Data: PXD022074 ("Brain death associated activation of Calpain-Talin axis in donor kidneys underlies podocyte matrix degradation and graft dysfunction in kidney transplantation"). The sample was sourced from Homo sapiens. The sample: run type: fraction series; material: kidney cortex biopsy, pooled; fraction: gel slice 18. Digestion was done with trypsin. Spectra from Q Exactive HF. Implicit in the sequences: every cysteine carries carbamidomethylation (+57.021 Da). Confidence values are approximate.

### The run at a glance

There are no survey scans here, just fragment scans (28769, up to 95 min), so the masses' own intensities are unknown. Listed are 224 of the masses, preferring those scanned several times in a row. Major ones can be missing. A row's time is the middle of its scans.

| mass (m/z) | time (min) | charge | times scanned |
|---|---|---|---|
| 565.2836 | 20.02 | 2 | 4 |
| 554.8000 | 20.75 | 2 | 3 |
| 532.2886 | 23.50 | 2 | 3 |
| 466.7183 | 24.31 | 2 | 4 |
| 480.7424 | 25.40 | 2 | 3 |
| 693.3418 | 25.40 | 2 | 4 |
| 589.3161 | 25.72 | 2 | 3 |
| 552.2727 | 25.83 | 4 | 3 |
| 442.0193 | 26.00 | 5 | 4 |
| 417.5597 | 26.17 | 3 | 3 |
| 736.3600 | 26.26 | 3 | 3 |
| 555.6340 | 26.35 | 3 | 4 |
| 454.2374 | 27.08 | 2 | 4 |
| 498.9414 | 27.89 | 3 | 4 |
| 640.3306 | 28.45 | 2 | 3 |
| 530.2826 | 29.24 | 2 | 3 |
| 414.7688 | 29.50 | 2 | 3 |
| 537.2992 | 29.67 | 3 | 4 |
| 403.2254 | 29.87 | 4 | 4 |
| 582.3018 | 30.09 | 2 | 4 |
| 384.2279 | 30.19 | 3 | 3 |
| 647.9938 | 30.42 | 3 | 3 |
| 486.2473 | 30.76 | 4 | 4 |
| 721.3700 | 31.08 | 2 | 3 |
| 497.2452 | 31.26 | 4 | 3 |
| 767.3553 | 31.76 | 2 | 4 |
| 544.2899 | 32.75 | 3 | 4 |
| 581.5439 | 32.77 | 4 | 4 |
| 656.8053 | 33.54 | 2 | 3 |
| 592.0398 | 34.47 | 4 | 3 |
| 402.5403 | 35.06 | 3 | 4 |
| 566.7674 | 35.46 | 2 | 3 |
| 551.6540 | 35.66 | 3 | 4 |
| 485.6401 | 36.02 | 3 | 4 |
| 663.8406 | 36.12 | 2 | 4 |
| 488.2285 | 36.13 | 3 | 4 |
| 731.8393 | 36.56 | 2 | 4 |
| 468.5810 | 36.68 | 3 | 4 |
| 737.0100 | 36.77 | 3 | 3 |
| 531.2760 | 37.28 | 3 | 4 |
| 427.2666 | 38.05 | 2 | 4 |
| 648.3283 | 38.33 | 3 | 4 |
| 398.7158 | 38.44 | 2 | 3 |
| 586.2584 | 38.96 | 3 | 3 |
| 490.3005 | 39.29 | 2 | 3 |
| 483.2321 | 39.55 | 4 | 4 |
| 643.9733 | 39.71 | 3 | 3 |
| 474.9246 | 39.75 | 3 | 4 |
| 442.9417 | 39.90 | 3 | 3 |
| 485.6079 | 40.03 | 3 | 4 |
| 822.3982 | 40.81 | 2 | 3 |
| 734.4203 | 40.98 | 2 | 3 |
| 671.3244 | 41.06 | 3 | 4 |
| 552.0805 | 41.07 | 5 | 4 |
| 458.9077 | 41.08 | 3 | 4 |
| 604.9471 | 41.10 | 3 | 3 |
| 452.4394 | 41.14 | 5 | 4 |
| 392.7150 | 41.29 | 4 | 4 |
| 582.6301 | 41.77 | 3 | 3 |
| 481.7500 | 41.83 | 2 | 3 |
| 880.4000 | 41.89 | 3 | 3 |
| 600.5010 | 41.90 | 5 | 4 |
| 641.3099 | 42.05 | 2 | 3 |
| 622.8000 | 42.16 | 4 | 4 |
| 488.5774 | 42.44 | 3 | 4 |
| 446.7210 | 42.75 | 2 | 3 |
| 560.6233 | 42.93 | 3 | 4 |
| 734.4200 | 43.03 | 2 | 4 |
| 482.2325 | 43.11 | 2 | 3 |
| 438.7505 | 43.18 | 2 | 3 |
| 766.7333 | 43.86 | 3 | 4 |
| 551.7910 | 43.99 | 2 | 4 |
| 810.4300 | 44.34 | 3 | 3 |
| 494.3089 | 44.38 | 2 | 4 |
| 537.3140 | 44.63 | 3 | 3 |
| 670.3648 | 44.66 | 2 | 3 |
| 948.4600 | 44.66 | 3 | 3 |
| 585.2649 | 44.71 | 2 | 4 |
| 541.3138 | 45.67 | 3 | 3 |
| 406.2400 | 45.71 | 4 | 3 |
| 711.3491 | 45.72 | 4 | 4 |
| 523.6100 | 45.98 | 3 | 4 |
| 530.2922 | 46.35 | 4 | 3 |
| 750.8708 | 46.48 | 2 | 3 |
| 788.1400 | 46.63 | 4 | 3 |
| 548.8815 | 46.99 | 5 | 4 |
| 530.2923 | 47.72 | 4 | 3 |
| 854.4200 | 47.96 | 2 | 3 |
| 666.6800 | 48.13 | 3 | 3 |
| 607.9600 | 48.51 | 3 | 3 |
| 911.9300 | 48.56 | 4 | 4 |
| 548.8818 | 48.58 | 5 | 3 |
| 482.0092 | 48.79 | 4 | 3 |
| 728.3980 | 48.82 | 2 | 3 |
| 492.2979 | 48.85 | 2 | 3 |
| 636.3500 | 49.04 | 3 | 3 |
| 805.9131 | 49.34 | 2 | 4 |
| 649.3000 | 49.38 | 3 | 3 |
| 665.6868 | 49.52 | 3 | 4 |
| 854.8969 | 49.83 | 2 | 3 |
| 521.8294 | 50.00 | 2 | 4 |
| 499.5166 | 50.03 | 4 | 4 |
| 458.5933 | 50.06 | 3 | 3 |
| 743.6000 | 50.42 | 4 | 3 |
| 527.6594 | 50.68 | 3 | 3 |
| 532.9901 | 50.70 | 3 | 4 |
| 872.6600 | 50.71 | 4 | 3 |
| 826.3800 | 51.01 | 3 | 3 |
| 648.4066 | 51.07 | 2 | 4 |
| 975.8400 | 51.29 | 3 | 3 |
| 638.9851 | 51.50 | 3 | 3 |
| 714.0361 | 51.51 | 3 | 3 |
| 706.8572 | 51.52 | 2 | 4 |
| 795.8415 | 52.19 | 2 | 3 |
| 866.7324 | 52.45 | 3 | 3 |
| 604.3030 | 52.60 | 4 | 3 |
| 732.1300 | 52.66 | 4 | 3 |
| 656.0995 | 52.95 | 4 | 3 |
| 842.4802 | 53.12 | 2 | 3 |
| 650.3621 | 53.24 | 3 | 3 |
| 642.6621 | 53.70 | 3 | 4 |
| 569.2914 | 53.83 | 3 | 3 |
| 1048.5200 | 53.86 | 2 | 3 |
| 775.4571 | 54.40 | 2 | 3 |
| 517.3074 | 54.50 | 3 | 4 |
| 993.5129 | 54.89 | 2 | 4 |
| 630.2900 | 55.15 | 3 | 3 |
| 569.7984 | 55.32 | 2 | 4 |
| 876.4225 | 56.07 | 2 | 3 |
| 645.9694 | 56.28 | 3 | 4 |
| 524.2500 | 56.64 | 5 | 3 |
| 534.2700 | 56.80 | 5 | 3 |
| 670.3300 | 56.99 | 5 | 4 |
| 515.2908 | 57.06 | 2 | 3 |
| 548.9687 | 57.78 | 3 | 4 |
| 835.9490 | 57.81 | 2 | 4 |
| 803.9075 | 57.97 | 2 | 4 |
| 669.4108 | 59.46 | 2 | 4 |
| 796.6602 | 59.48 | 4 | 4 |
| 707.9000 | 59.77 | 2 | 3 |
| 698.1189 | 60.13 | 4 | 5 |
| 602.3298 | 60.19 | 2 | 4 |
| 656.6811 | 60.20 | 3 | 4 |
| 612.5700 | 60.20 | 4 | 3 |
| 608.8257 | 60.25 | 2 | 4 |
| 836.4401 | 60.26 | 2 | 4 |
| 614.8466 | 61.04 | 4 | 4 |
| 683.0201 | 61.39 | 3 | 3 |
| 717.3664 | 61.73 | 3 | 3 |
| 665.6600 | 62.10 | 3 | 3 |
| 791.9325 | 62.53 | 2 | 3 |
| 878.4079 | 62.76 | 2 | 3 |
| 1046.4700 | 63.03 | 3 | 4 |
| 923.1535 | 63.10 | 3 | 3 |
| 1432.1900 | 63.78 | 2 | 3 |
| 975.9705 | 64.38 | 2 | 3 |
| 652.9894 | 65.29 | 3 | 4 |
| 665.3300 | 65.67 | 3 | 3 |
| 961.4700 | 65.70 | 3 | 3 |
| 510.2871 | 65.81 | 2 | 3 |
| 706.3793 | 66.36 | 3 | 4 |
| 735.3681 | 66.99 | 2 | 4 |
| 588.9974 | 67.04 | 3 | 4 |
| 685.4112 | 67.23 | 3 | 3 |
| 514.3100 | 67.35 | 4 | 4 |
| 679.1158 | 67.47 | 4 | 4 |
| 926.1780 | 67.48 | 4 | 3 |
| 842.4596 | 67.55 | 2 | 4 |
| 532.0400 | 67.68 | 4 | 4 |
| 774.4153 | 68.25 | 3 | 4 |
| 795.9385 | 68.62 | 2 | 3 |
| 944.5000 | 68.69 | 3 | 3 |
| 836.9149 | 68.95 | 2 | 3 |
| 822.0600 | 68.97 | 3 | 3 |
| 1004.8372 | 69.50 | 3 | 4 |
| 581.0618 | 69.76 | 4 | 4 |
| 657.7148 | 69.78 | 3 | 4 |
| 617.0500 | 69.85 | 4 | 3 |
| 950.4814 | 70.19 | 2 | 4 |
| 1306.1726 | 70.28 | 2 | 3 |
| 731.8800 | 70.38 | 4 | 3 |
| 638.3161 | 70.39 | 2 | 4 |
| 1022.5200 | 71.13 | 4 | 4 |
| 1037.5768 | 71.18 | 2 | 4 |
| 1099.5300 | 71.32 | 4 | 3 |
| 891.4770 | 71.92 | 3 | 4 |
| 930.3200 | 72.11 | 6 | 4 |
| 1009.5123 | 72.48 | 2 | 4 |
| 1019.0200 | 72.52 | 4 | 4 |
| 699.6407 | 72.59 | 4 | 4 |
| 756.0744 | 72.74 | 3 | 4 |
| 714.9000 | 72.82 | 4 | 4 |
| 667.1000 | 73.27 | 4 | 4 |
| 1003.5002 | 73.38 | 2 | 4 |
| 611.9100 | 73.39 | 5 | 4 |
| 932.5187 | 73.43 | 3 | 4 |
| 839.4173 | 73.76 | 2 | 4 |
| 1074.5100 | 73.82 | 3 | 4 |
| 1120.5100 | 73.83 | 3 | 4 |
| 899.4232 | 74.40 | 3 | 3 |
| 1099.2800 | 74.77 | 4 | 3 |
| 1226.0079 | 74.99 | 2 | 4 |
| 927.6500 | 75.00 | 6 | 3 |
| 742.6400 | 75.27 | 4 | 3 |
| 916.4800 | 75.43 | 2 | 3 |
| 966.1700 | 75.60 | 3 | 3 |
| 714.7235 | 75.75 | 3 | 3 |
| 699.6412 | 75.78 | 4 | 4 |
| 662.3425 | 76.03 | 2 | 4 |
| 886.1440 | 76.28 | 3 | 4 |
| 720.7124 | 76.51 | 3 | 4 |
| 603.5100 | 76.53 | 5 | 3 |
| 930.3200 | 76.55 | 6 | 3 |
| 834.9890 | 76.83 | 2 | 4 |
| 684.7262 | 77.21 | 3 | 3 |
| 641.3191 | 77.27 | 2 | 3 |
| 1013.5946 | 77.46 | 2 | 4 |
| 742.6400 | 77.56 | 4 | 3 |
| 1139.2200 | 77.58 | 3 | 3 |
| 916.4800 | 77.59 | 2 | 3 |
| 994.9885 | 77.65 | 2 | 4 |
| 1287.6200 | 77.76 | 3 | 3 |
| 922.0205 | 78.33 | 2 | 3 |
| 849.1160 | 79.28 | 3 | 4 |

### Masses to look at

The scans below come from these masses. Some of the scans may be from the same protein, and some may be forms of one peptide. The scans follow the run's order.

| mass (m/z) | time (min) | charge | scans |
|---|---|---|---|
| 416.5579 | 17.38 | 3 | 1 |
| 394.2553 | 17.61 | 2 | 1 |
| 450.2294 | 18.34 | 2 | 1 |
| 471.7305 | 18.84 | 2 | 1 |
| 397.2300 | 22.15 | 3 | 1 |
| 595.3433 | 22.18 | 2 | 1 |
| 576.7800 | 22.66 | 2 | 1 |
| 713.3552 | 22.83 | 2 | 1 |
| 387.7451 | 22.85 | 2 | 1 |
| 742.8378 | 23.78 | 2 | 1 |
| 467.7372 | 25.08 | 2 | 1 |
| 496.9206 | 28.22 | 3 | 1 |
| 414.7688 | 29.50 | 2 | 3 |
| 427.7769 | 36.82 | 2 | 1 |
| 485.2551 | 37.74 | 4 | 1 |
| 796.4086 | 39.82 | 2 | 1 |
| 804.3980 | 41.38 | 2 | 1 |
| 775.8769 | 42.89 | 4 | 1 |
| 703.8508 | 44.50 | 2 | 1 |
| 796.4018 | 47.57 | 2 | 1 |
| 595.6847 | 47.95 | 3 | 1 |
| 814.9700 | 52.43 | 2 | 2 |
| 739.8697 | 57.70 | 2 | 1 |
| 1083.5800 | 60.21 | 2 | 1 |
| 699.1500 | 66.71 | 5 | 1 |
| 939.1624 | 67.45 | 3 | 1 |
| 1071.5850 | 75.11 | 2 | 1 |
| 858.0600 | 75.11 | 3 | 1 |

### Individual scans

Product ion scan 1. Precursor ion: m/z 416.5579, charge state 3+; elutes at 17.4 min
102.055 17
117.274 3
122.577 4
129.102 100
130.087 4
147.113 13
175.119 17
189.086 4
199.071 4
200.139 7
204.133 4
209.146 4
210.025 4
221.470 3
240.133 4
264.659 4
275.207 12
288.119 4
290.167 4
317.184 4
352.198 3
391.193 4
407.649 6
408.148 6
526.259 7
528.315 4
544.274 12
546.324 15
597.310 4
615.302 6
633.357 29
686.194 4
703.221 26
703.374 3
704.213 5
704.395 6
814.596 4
Labelled peaks: y1 +K 147.113, y2 +K 275.207, y4^2+ +AA 209.146, y5 +E 546.324, y6 +S 633.357, y6^2+ 317.184, y7 +A 704.395, b5 544.274, y1-H2O 129.102, y1-NH3 130.087, y5-H2O 528.315, y5-H2O^2+ 264.659, b2-NH3 240.133, b5-H2O 526.259, int(AES) 288.119, imm(E) 102.055
Possible sequences:
- KQAESASEAAKK (0.99)

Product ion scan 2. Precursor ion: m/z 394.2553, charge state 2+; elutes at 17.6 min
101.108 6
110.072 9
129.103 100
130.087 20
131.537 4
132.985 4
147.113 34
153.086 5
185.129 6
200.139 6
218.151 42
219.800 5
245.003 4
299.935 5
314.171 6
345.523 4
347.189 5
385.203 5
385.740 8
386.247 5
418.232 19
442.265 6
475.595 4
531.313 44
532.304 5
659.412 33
Labelled peaks: y1 +K 147.113, y2 +A 218.151, y3 +E 347.189, y4 +A 418.232, y5 +L 531.313, y6 +K 659.412, y1-H2O 129.103, y1-NH3 130.087, y2-H2O 200.139, a1 101.108, prec-NH3^2+ 385.740, int(LA) 185.129, int(LAE) 314.171, int(KLAE) 442.265
Possible sequences:
- KKLAEAK (0.99)

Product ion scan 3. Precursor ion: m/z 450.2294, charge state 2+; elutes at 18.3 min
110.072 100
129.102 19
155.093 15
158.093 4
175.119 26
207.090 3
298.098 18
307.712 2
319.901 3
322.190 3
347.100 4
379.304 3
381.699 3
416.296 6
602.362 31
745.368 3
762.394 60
Labelled peaks: y1 +R 175.119, y3 +LK 416.296, y5 +GE 602.362, y6 +C 762.394, y6^2+ 381.699, b2 +HC 298.098, y1-NH3 158.093, y6-NH3 745.368, int(CGE) 347.100, imm(H) 110.072
Possible sequences:
- HCGELKR (0.98)

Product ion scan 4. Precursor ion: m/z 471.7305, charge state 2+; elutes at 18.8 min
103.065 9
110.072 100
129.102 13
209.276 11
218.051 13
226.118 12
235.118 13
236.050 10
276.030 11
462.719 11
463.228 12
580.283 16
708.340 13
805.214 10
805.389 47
Labelled peaks: y4 580.283, y5 +Q 708.340, y6 +P 805.389, b2 +HP 235.118, prec-H2O^2+ 462.719, int(PQ) 226.118, imm(H) 110.072
Possible sequences:
- HPQYNQR (0.98)

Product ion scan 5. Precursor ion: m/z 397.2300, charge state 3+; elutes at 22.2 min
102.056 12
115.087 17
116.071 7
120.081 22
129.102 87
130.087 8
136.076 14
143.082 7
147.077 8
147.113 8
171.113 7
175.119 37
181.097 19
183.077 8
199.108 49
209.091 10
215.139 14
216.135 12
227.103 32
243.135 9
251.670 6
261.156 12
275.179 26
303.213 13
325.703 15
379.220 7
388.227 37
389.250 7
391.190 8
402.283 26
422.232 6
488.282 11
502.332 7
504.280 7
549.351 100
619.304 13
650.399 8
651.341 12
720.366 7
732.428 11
Labelled peaks: y1 +K 147.113, y2 +N 261.156, y3 +K 389.250, y4 +I 502.332, y4^2+ 251.670, y6 +TE 732.428, b2 +SK 216.135, y1-H2O 129.102, y1-NH3 130.087, y7-H2O^2+ 422.232, b2-NH3 199.108, imm(E) 102.056
Possible sequences:
- SKIETEIKNK (0.99)

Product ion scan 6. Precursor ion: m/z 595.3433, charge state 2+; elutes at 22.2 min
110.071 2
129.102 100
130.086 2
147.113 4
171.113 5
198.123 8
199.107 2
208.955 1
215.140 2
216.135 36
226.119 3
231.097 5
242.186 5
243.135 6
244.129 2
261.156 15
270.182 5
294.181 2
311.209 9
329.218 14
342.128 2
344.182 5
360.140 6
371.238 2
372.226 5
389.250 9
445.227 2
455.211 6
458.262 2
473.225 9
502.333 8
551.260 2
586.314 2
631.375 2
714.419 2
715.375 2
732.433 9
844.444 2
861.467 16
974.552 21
The same neutral mass as scan 5, at another charge and at about the same time. Recurring here: scan 5's b2, y1, y2, y3 and y4.
Labelled peaks: y1 +K 147.113, y2 +N 261.156, y3 +K 389.250, y4 +I 502.333, y5 +E 631.375, y7 +ET 861.467, y8 +I 974.552, b2 +SK 216.135, b3 +I 329.218, b4 +E 458.262, y1-H2O 129.102, y1-NH3 130.086, y2-NH3 244.129, y3-H2O 371.238, y3-NH3 372.226, y6-H2O 714.419, y7-NH3 844.444, b2-H2O 198.123, b2-NH3 199.107, b3-H2O 311.209, int(IE-CO) 215.140, int(ET) 231.097, int(KI) 242.186, int(IE) 243.135, int(ETE-H2O) 342.128, int(IET) 344.182, int(ETE) 360.140, int(IETE) 473.225
Possible sequences:
- SKIETEIKNK (0.99)

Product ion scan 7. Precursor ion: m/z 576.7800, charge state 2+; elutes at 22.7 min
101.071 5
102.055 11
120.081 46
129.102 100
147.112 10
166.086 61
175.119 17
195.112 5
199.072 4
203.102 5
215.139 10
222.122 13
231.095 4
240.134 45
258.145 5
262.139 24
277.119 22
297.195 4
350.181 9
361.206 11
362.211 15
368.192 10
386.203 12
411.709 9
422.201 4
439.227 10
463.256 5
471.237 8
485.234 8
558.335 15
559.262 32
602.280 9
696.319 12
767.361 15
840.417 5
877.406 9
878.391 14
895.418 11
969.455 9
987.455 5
Labelled peaks: y1 +F 166.086, y6 696.319, y7 +A 767.361, y8 +Q 895.418, b2 +EK 258.145, b3 +Q 386.203, y2-H2O 277.119, y8-H2O 877.406, y8-NH3 878.391, b2-H2O 240.134, b3-H2O 368.192, b4-H2O 439.227, b8-H2O 840.417, b9-H2O 969.455, b9-H2O^2+ 485.234, a1 102.055, imm(Q) 101.071, imm(F) 120.081
Possible sequences:
- EKQAKGDTEF (0.90)

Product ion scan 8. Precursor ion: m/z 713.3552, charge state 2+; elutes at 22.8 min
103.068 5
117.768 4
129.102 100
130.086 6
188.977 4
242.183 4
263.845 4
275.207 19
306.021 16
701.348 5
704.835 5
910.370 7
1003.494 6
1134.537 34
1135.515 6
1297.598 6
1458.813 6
Labelled peaks: y2 +KK 275.207, y8 1003.494, y9 +M 1134.537, y10 +Y 1297.598, b7 910.370, y1-H2O 129.102, y1-NH3 130.086, prec-NH3^2+ 704.835
Possible sequences:
- KYMEENDQLKK (0.99)

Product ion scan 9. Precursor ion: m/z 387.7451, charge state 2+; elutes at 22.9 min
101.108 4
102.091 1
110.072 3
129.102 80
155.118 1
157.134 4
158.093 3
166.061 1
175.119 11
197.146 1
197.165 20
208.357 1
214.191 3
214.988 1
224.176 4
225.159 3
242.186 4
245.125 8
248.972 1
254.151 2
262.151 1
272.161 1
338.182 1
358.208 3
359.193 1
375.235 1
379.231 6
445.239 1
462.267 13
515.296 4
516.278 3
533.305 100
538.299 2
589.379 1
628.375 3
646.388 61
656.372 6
Labelled peaks: y1 +R 175.119, y2 +S 262.151, y3 +L 375.235, y4 +S 462.267, y5 +A 533.305, y6 +I 646.388, b2 +KI 242.186, y1-NH3 158.093, y2-NH3 245.125, y3-NH3 358.208, y4-NH3 445.239, y5-H2O 515.296, y5-NH3 516.278, y6-H2O 628.375, b2-H2O 224.176, b2-NH3 225.159, a1 101.108, a2 214.191, prec-NH3^2+ 379.231, int(IAS-H2O) 254.151, int(IAS) 272.161, int(ASLS) 359.193
Possible sequences:
- KIASLSR (0.90)

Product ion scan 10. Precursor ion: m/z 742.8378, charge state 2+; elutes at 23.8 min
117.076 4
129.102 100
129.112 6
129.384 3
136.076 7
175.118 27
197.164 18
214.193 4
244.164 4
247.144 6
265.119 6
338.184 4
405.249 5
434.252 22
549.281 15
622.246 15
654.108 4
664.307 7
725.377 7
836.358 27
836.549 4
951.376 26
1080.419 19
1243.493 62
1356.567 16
Labelled peaks: y1 +R 175.118, y3 +MK 434.252, y4 +D 549.281, y5 +D 664.307, y7 +GD 836.358, y8 +D 951.376, y9 +E 1080.419, y10 +Y 1243.493, y10^2+ 622.246, y11 +I 1356.567, b3 +KIY 405.249, a2 214.193, imm(R) 129.112, imm(Y) 136.076
Possible sequences:
- KIYEDGDDDMKR (0.99)

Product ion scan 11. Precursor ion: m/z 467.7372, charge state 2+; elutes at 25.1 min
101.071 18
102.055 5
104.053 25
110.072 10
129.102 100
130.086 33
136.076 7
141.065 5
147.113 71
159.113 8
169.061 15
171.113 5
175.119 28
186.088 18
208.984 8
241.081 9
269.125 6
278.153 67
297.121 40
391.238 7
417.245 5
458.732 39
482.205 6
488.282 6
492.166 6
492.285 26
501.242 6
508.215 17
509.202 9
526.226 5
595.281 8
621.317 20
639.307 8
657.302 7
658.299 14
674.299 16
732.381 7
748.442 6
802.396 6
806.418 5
Labelled peaks: y1 +K 147.113, y2 +M 278.153, y3 +I 391.238, y4 +T 492.285, b2 +QG 186.088, y1-H2O 129.102, y1-NH3 130.086, b2-NH3 169.061, b3-NH3 297.121, b5-H2O 526.226, b6-H2O 639.307, a1 101.071, prec-H2O^2+ 458.732, imm(E) 102.055, imm(M) 104.053
Possible sequences:
- QGQETIMK (0.99)

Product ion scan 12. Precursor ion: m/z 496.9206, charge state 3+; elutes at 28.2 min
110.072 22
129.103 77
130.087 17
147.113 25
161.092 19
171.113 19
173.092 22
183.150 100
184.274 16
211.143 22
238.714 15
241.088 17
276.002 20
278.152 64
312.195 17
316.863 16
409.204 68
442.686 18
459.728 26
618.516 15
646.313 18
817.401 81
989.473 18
Labelled peaks: y1 +K 147.113, y2 +M 278.152, y8 817.401, y8^2+ 409.204, y9^2+ +T 459.728, y1-H2O 129.103, y1-NH3 130.087, a2 161.092, int(TA) 173.092, int(PL-CO) 183.150, int(PL) 211.143, int(TPL) 312.195
Possible sequences:
- STPLTATPGGRGDMK (0.90)

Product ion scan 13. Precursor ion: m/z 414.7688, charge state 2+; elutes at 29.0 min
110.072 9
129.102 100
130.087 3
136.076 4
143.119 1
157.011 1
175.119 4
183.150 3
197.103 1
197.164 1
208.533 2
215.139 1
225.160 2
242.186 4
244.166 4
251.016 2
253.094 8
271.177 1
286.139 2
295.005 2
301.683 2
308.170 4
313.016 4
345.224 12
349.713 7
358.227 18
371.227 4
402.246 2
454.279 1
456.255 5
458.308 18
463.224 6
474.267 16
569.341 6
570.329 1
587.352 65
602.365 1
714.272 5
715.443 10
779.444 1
Labelled peaks: y3 +GRI 345.224, y4 +I 458.308, y5 +E 587.352, y6 +K 715.443, y6^2+ 358.227, b2 +LK 242.186, b3 +E 371.227, y2-NH3 271.177, y5-H2O 569.341, y5-NH3 570.329, y6-NH3^2+ 349.713, b2-NH3 225.160, int(EIGR) 456.255
Possible sequences:
- LKEIGRI (0.65)

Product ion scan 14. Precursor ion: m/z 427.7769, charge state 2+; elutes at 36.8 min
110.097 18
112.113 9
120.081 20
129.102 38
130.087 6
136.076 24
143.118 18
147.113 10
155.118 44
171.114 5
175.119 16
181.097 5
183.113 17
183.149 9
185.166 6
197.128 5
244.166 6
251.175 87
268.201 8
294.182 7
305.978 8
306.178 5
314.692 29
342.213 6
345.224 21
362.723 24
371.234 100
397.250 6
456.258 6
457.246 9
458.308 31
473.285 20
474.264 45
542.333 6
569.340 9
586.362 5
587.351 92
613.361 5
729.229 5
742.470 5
Labelled peaks: y1 +R 175.119, y3 +VA 345.224, y4 +L 458.308, y5 +E 587.351, y5^2+ 294.182, b1 +(+26.02)-K 155.118, b2 +L 268.201, y5-H2O 569.340, b2-NH3 251.175, int(VA-CO) 143.118, int(VA) 171.114
Possible sequences:
- (+26.02)-KLELVAR (0.60)

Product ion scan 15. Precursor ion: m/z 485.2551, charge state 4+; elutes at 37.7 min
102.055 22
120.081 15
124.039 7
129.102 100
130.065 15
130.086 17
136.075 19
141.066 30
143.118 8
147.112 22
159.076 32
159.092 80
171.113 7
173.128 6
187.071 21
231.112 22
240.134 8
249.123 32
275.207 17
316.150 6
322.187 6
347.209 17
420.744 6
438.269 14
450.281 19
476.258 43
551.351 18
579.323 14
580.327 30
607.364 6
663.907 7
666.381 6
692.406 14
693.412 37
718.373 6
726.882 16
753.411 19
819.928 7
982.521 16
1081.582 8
Labelled peaks: y1 +K 147.112, y2 +K 275.207, y3 +Y 438.269, y4 +L 551.351, y5 +D 666.381, y6 +S 753.411, y8 +TQ 982.521, y9 +V 1081.582, y12^2+ +NEK 726.882, y13^2+ +W 819.928, b2 +LG 171.113, y1-H2O 129.102, y1-NH3 130.086, y12-NH3^2+ 718.373, a2 143.118, int(SDL) 316.150, imm(E) 102.055, imm(Y) 136.075, imm(W) 159.092
Possible sequences:
- LGEWNEKVTQSDLYKK (0.99)

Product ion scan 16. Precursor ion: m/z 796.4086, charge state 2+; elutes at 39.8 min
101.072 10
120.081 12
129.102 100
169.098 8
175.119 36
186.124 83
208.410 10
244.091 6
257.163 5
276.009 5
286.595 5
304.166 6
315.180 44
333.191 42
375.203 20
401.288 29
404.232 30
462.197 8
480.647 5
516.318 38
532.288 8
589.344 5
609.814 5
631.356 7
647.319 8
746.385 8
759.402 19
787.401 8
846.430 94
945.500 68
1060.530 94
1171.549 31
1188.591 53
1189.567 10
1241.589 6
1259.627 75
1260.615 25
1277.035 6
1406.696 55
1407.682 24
Labelled peaks: y1 +R 175.119, y3 +LI 401.288, y4 +D 516.318, y6 +QD 759.402, y7 +S 846.430, y8 +V 945.500, y9 +D 1060.530, y10 +Q 1188.591, y11 +A 1259.627, y12 +F 1406.696, b2 +GK 186.124, b3 +F 333.191, b4 +A 404.232, b5 +Q 532.288, b6 +D 647.319, b7 +V 746.385, y10-NH3 1171.549, b2-NH3 169.098, b3-H2O 315.180, prec-H2O^2+ 787.401, int(FAQD) 462.197, imm(Q) 101.072, imm(F) 120.081
Possible sequences:
- GKFAQDVSQDDLIR (0.99)

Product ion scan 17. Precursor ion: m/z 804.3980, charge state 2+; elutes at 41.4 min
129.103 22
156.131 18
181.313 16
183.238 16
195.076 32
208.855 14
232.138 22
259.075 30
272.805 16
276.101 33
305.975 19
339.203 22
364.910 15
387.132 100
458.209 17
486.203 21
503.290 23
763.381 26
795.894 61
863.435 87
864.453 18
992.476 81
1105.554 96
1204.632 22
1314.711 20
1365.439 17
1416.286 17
Labelled peaks: y2 +GR 232.138, y5 +ATV 503.290, y8 +TCV 863.435, y9 +E 992.476, y10 +L 1105.554, y11 +V 1204.632, b2 +QM(+15.99) 276.101, b2-NH3 259.075, b3-NH3 387.132, b4-NH3 486.203
Possible sequences:
- QM(+15.99)QVLETCVATVGR (0.99)

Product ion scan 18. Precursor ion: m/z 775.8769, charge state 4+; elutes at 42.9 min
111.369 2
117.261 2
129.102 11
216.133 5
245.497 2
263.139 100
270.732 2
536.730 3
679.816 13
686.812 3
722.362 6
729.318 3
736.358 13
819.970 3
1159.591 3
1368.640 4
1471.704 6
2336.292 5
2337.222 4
Labelled peaks: y2 +PF 263.139, b2 +SK 216.133, b13^2+ 679.816, b14 +L 1471.704, b14^2+ 736.358
Possible sequences:
- SKVVGDRENGSDNLPSSAGSGDKPLSDPAPF (0.60)

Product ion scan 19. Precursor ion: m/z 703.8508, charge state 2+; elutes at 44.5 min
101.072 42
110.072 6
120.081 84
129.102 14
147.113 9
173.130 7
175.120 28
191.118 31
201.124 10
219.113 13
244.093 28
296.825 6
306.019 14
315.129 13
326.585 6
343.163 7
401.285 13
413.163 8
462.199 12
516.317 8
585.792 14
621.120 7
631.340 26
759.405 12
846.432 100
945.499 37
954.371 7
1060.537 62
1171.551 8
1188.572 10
Compared with scan 16, the neutral mass is about 185.12 Da lighter. Recurring here: scan 16's y1, y3, y4, y6, y7, y8, y9 and y10. Shifted by that mass: that scan's b4 to 219.113 (b2 here), b6 to 462.199 (b4 here).
Labelled peaks: y1 +R 175.120, y3 +LI 401.285, y4 +D 516.317, y5 +D 631.340, y6 +Q 759.405, y7 +S 846.432, y8 +V 945.499, y9 +D 1060.537, y10 +Q 1188.572, b2 +FA 219.113, b4 +QD 462.199, y10-NH3 1171.551, y10-H2O^2+ 585.792, a2 191.118, int(QD) 244.093, int(AQD) 315.129, int(QDV) 343.163, imm(Q) 101.072, imm(F) 120.081
Possible sequences:
- FAQDVSQDDLIR (0.99)

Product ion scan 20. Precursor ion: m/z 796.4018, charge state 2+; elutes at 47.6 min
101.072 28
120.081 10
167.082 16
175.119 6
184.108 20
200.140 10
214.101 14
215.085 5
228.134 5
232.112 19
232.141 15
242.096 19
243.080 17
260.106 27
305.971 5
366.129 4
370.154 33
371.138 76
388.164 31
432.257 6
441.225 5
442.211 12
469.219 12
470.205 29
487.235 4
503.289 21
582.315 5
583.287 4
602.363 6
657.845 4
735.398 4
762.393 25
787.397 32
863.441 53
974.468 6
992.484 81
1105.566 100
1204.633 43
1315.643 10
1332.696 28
Relative to scan 17, this peptide measures about 15.99 Da lighter. The peaks in common include that scan's y2, y5, y8, y9, y10 and y11. Shifted by that mass: that scan's b2 to 260.106.
Labelled peaks: y1 +R 175.119, y2 +G 232.141, y4 +TV 432.257, y5 +A 503.289, y6 +V 602.363, y7 +C 762.393, y8 +T 863.441, y9 +E 992.484, y10 +L 1105.566, y11 +V 1204.633, y12 +Q 1332.696, b2 +QM 260.106, b3 +Q 388.164, b4 +V 487.235, y9-H2O 974.468, y12-H2O^2+ 657.845, b2-H2O 242.096, b2-NH3 243.080, b3-H2O 370.154, b3-NH3 371.138, b4-H2O 469.219, b4-NH3 470.205, b5-NH3 583.287, a1 101.072, a2 232.112, prec-H2O^2+ 787.397, int(QV-CO) 200.140, int(QV) 228.134
Possible sequences:
- QMQVLETCVATVGR (0.99)

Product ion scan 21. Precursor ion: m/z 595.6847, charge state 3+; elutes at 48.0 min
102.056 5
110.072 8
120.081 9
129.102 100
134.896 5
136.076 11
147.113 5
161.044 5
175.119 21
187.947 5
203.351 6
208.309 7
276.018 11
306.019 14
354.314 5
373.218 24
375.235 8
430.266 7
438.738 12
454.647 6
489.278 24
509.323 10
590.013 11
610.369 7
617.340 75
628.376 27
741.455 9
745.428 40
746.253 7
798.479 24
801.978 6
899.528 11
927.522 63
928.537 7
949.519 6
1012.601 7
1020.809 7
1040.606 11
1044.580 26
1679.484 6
Labelled peaks: y1 +R 175.119, y3 +LS 375.235, y4 +N 489.278, y5 +Q 617.340, y6 +K 745.428, y6^2+ 373.218, y9 +GEL 1044.580, b6 628.376, b7 +L 741.455, b8 +G 798.479, b9 +E 927.522, b10 +L 1040.606, b5-H2O 509.323, b6-H2O 610.369, a9 899.528, prec-NH3^3+ 590.013, imm(E) 102.056
Possible sequences:
- RLGLSTLGELKQNLSR (0.99)

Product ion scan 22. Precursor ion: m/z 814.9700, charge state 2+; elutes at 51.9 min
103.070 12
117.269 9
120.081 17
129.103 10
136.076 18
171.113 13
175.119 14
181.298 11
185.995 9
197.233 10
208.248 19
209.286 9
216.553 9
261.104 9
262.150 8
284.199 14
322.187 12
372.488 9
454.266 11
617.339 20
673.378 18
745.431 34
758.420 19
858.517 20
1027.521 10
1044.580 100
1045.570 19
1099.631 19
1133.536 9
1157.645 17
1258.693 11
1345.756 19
Compared with scan 21, this peptide measures about 156.11 Da lighter. Recurring here: that scan's y1, y5, y6 and y9.
Labelled peaks: y1 +R 175.119, y2 +S 262.150, y5 +QNL 617.339, y6 +K 745.431, y7 +L 858.517, y9 +GE 1044.580, y10 +L 1157.645, y11 +T 1258.693, y12 +S 1345.756, y12^2+ 673.378, y14^2+ +GL 758.420, b2 +LG 171.113, b3 +L 284.199, b5-H2O 454.266
Possible sequences:
- LGLSTLGELKQNLSR (0.99)

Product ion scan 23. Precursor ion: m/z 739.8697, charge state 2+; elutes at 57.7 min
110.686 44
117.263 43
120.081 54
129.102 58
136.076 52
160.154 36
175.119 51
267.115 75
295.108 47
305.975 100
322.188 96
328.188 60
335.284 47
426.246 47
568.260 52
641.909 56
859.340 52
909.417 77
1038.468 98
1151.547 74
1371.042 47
Labelled peaks: y1 +R 175.119, y2 +F 322.188, y4 +MD 568.260, y7 +NQV 909.417, y8 +E 1038.468, y9 +I 1151.547, b3 +VDI 328.188, imm(F) 120.081
Possible sequences:
- VDIIENQVMDFR (0.99)

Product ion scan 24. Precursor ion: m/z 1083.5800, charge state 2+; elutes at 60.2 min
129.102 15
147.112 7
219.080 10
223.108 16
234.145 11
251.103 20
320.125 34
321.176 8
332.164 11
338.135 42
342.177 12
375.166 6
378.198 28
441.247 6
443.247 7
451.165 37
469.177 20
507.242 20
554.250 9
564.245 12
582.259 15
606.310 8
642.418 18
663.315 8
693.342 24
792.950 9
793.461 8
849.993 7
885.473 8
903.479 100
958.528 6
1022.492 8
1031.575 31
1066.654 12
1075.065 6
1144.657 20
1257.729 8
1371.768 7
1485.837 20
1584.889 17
Labelled peaks: y1 +K 147.112, y2 +S 234.145, y3 +S 321.176, y4 +G 378.198, y5 +E 507.242, y6 +V 606.310, y7 +S 693.342, y9 +PI 903.479, y10 +K 1031.575, y11 +L 1144.657, y12 +L 1257.729, y13 +N 1371.768, y14 +N 1485.837, y15 +V 1584.889, y15^2+ 792.950, y18^2+ +SMI 958.528, b2 +SY 251.103, b3 +S 338.135, b4 +M 469.177, b5 +I 582.259, b9 1022.492, y1-H2O 129.102, y9-H2O 885.473, b3-H2O 320.125, b4-H2O 451.165, b5-H2O 564.245, b6-H2O 663.315, a2 223.108, prec-NH3^2+ 1075.065, int(SM) 219.080, int(SMI) 332.164, int(NNL) 342.177, int(IVNN) 441.247
Possible sequences:
- SYSMIVNNLLKPISVEGSSK (0.99)

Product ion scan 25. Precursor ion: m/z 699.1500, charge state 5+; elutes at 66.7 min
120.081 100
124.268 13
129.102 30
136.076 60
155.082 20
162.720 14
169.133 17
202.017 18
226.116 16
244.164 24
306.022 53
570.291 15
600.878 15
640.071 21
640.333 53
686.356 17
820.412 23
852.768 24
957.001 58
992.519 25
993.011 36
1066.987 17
Labelled peaks: no assignments
Possible sequences: not identified

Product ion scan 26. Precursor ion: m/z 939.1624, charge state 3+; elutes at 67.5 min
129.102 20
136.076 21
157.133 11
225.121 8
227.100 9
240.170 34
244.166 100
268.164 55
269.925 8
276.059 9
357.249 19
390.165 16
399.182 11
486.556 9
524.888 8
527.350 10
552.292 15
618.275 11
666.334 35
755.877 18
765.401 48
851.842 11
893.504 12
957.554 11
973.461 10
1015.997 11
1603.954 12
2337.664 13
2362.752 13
Labelled peaks: no assignments
Possible sequences: unidentified

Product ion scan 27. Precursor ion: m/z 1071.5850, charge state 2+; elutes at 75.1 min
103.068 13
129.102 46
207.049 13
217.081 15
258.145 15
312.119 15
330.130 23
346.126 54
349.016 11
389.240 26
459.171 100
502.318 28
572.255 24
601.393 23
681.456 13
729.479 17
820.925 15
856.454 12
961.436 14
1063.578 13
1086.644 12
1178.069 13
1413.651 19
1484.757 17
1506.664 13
Labelled peaks: y3 +LEK 389.240, y4 +L 502.318, y5 +V 601.393, y6 +K 729.479, y9 +EEV 1086.644, b3 +(+42.01)-ASE 330.130, b4 +E 459.171, b5 +L 572.255, b12 1413.651, b14^2+ +KV 820.925, y1-H2O 129.102, y2-H2O 258.145, b3-H2O 312.119, int(SE) 217.081, int(SEE) 346.126
Possible sequences:
- (+42.01)-ASEELQKDLEEVKVLLEK (0.90)

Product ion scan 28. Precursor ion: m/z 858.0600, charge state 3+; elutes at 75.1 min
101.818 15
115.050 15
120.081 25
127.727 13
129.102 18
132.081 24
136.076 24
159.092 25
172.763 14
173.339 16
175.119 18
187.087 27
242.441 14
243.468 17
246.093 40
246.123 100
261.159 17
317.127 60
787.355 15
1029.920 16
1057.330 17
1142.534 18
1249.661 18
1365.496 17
Labelled peaks: no assignments
Possible sequences: none found

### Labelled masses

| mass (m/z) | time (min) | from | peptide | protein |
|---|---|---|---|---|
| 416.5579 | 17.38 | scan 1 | KQAESASEAAKK | BCAP31 |
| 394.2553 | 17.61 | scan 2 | KKLAEAK | SNF8 (or a close relative) |
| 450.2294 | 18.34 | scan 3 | HCGELKR | TPD52L2 |
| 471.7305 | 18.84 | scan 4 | HPQYNQR | CTSG |
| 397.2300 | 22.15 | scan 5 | SKIETEIKNK | CACYBP |
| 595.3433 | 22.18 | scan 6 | SKIETEIKNK | CACYBP |
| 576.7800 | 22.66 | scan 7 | EKQAKGDTEF | CACYBP |
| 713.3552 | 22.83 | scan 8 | KYMEENDQLKK | BCAP31 |
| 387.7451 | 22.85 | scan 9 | KIASLSR | - |
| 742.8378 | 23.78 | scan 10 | KIYEDGDDDMKR | CACYBP |
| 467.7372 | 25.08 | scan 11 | QGQETIMK | SIAE |
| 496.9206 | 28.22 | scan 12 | STPLTATPGGRGDMK | VTI1B |
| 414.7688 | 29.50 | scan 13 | LKEIGRI (uncertain) | - |
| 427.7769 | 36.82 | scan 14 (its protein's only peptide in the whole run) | (+26.02)-KLELVAR (uncertain) | TIAM2, if the peptide is right (rests on one peptide) |
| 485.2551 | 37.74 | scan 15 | LGEWNEKVTQSDLYKK | TPD52L2 |
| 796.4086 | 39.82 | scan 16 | GKFAQDVSQDDLIR | SNF8 |
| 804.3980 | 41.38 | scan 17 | QM(+15.99)QVLETCVATVGR | MRPL2 |
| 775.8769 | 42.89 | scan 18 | SKVVGDRENGSDNLPSSAGSGDKPLSDPAPF (uncertain) | TPD52L2, if the peptide is right |
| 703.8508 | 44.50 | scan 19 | FAQDVSQDDLIR | SNF8 |
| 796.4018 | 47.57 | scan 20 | QMQVLETCVATVGR | MRPL2 |
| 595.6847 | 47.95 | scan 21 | RLGLSTLGELKQNLSR | TPD52L2 |
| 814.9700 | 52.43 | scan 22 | LGLSTLGELKQNLSR | TPD52L2 |
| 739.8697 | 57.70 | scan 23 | VDIIENQVMDFR | GSTM3 |
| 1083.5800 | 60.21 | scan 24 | SYSMIVNNLLKPISVEGSSK | CACYBP |
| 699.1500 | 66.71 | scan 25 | unlabelled | - |
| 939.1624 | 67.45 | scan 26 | unlabelled | - |
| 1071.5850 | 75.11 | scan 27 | (+42.01)-ASEELQKDLEEVKVLLEK | CACYBP |
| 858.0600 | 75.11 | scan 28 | unlabelled | - |

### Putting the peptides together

- Scans 1 and 8: 2 peptides of B-cell receptor-associated protein 31 (BCAP31, P51572). These scans cover residues 138-159 of its 246 residues.
- Scans 2, 16 and 19: 3 peptides of Vacuolar-sorting protein SNF8 (SNF8, Q96H20). These scans cover residues 14-20 and 133-146 of its 258 residues. 1 of the peptides could also come from a close relative.
- Scans 3, 15, 21 and 22: 4 peptides of Tumor protein D54 (TPD52L2, O43399). These scans cover residues 73-95 and 113-128 of its 206 residues. Scan 18 may belong here too.
- Scans 5, 6, 7, 10, 24 and 27: 5 peptides of Calcyclin-binding protein (CACYBP, Q9HB71). These scans cover residues 2-19, 34-43, 124-143, 197-208 and 219-228 of its 228 residues.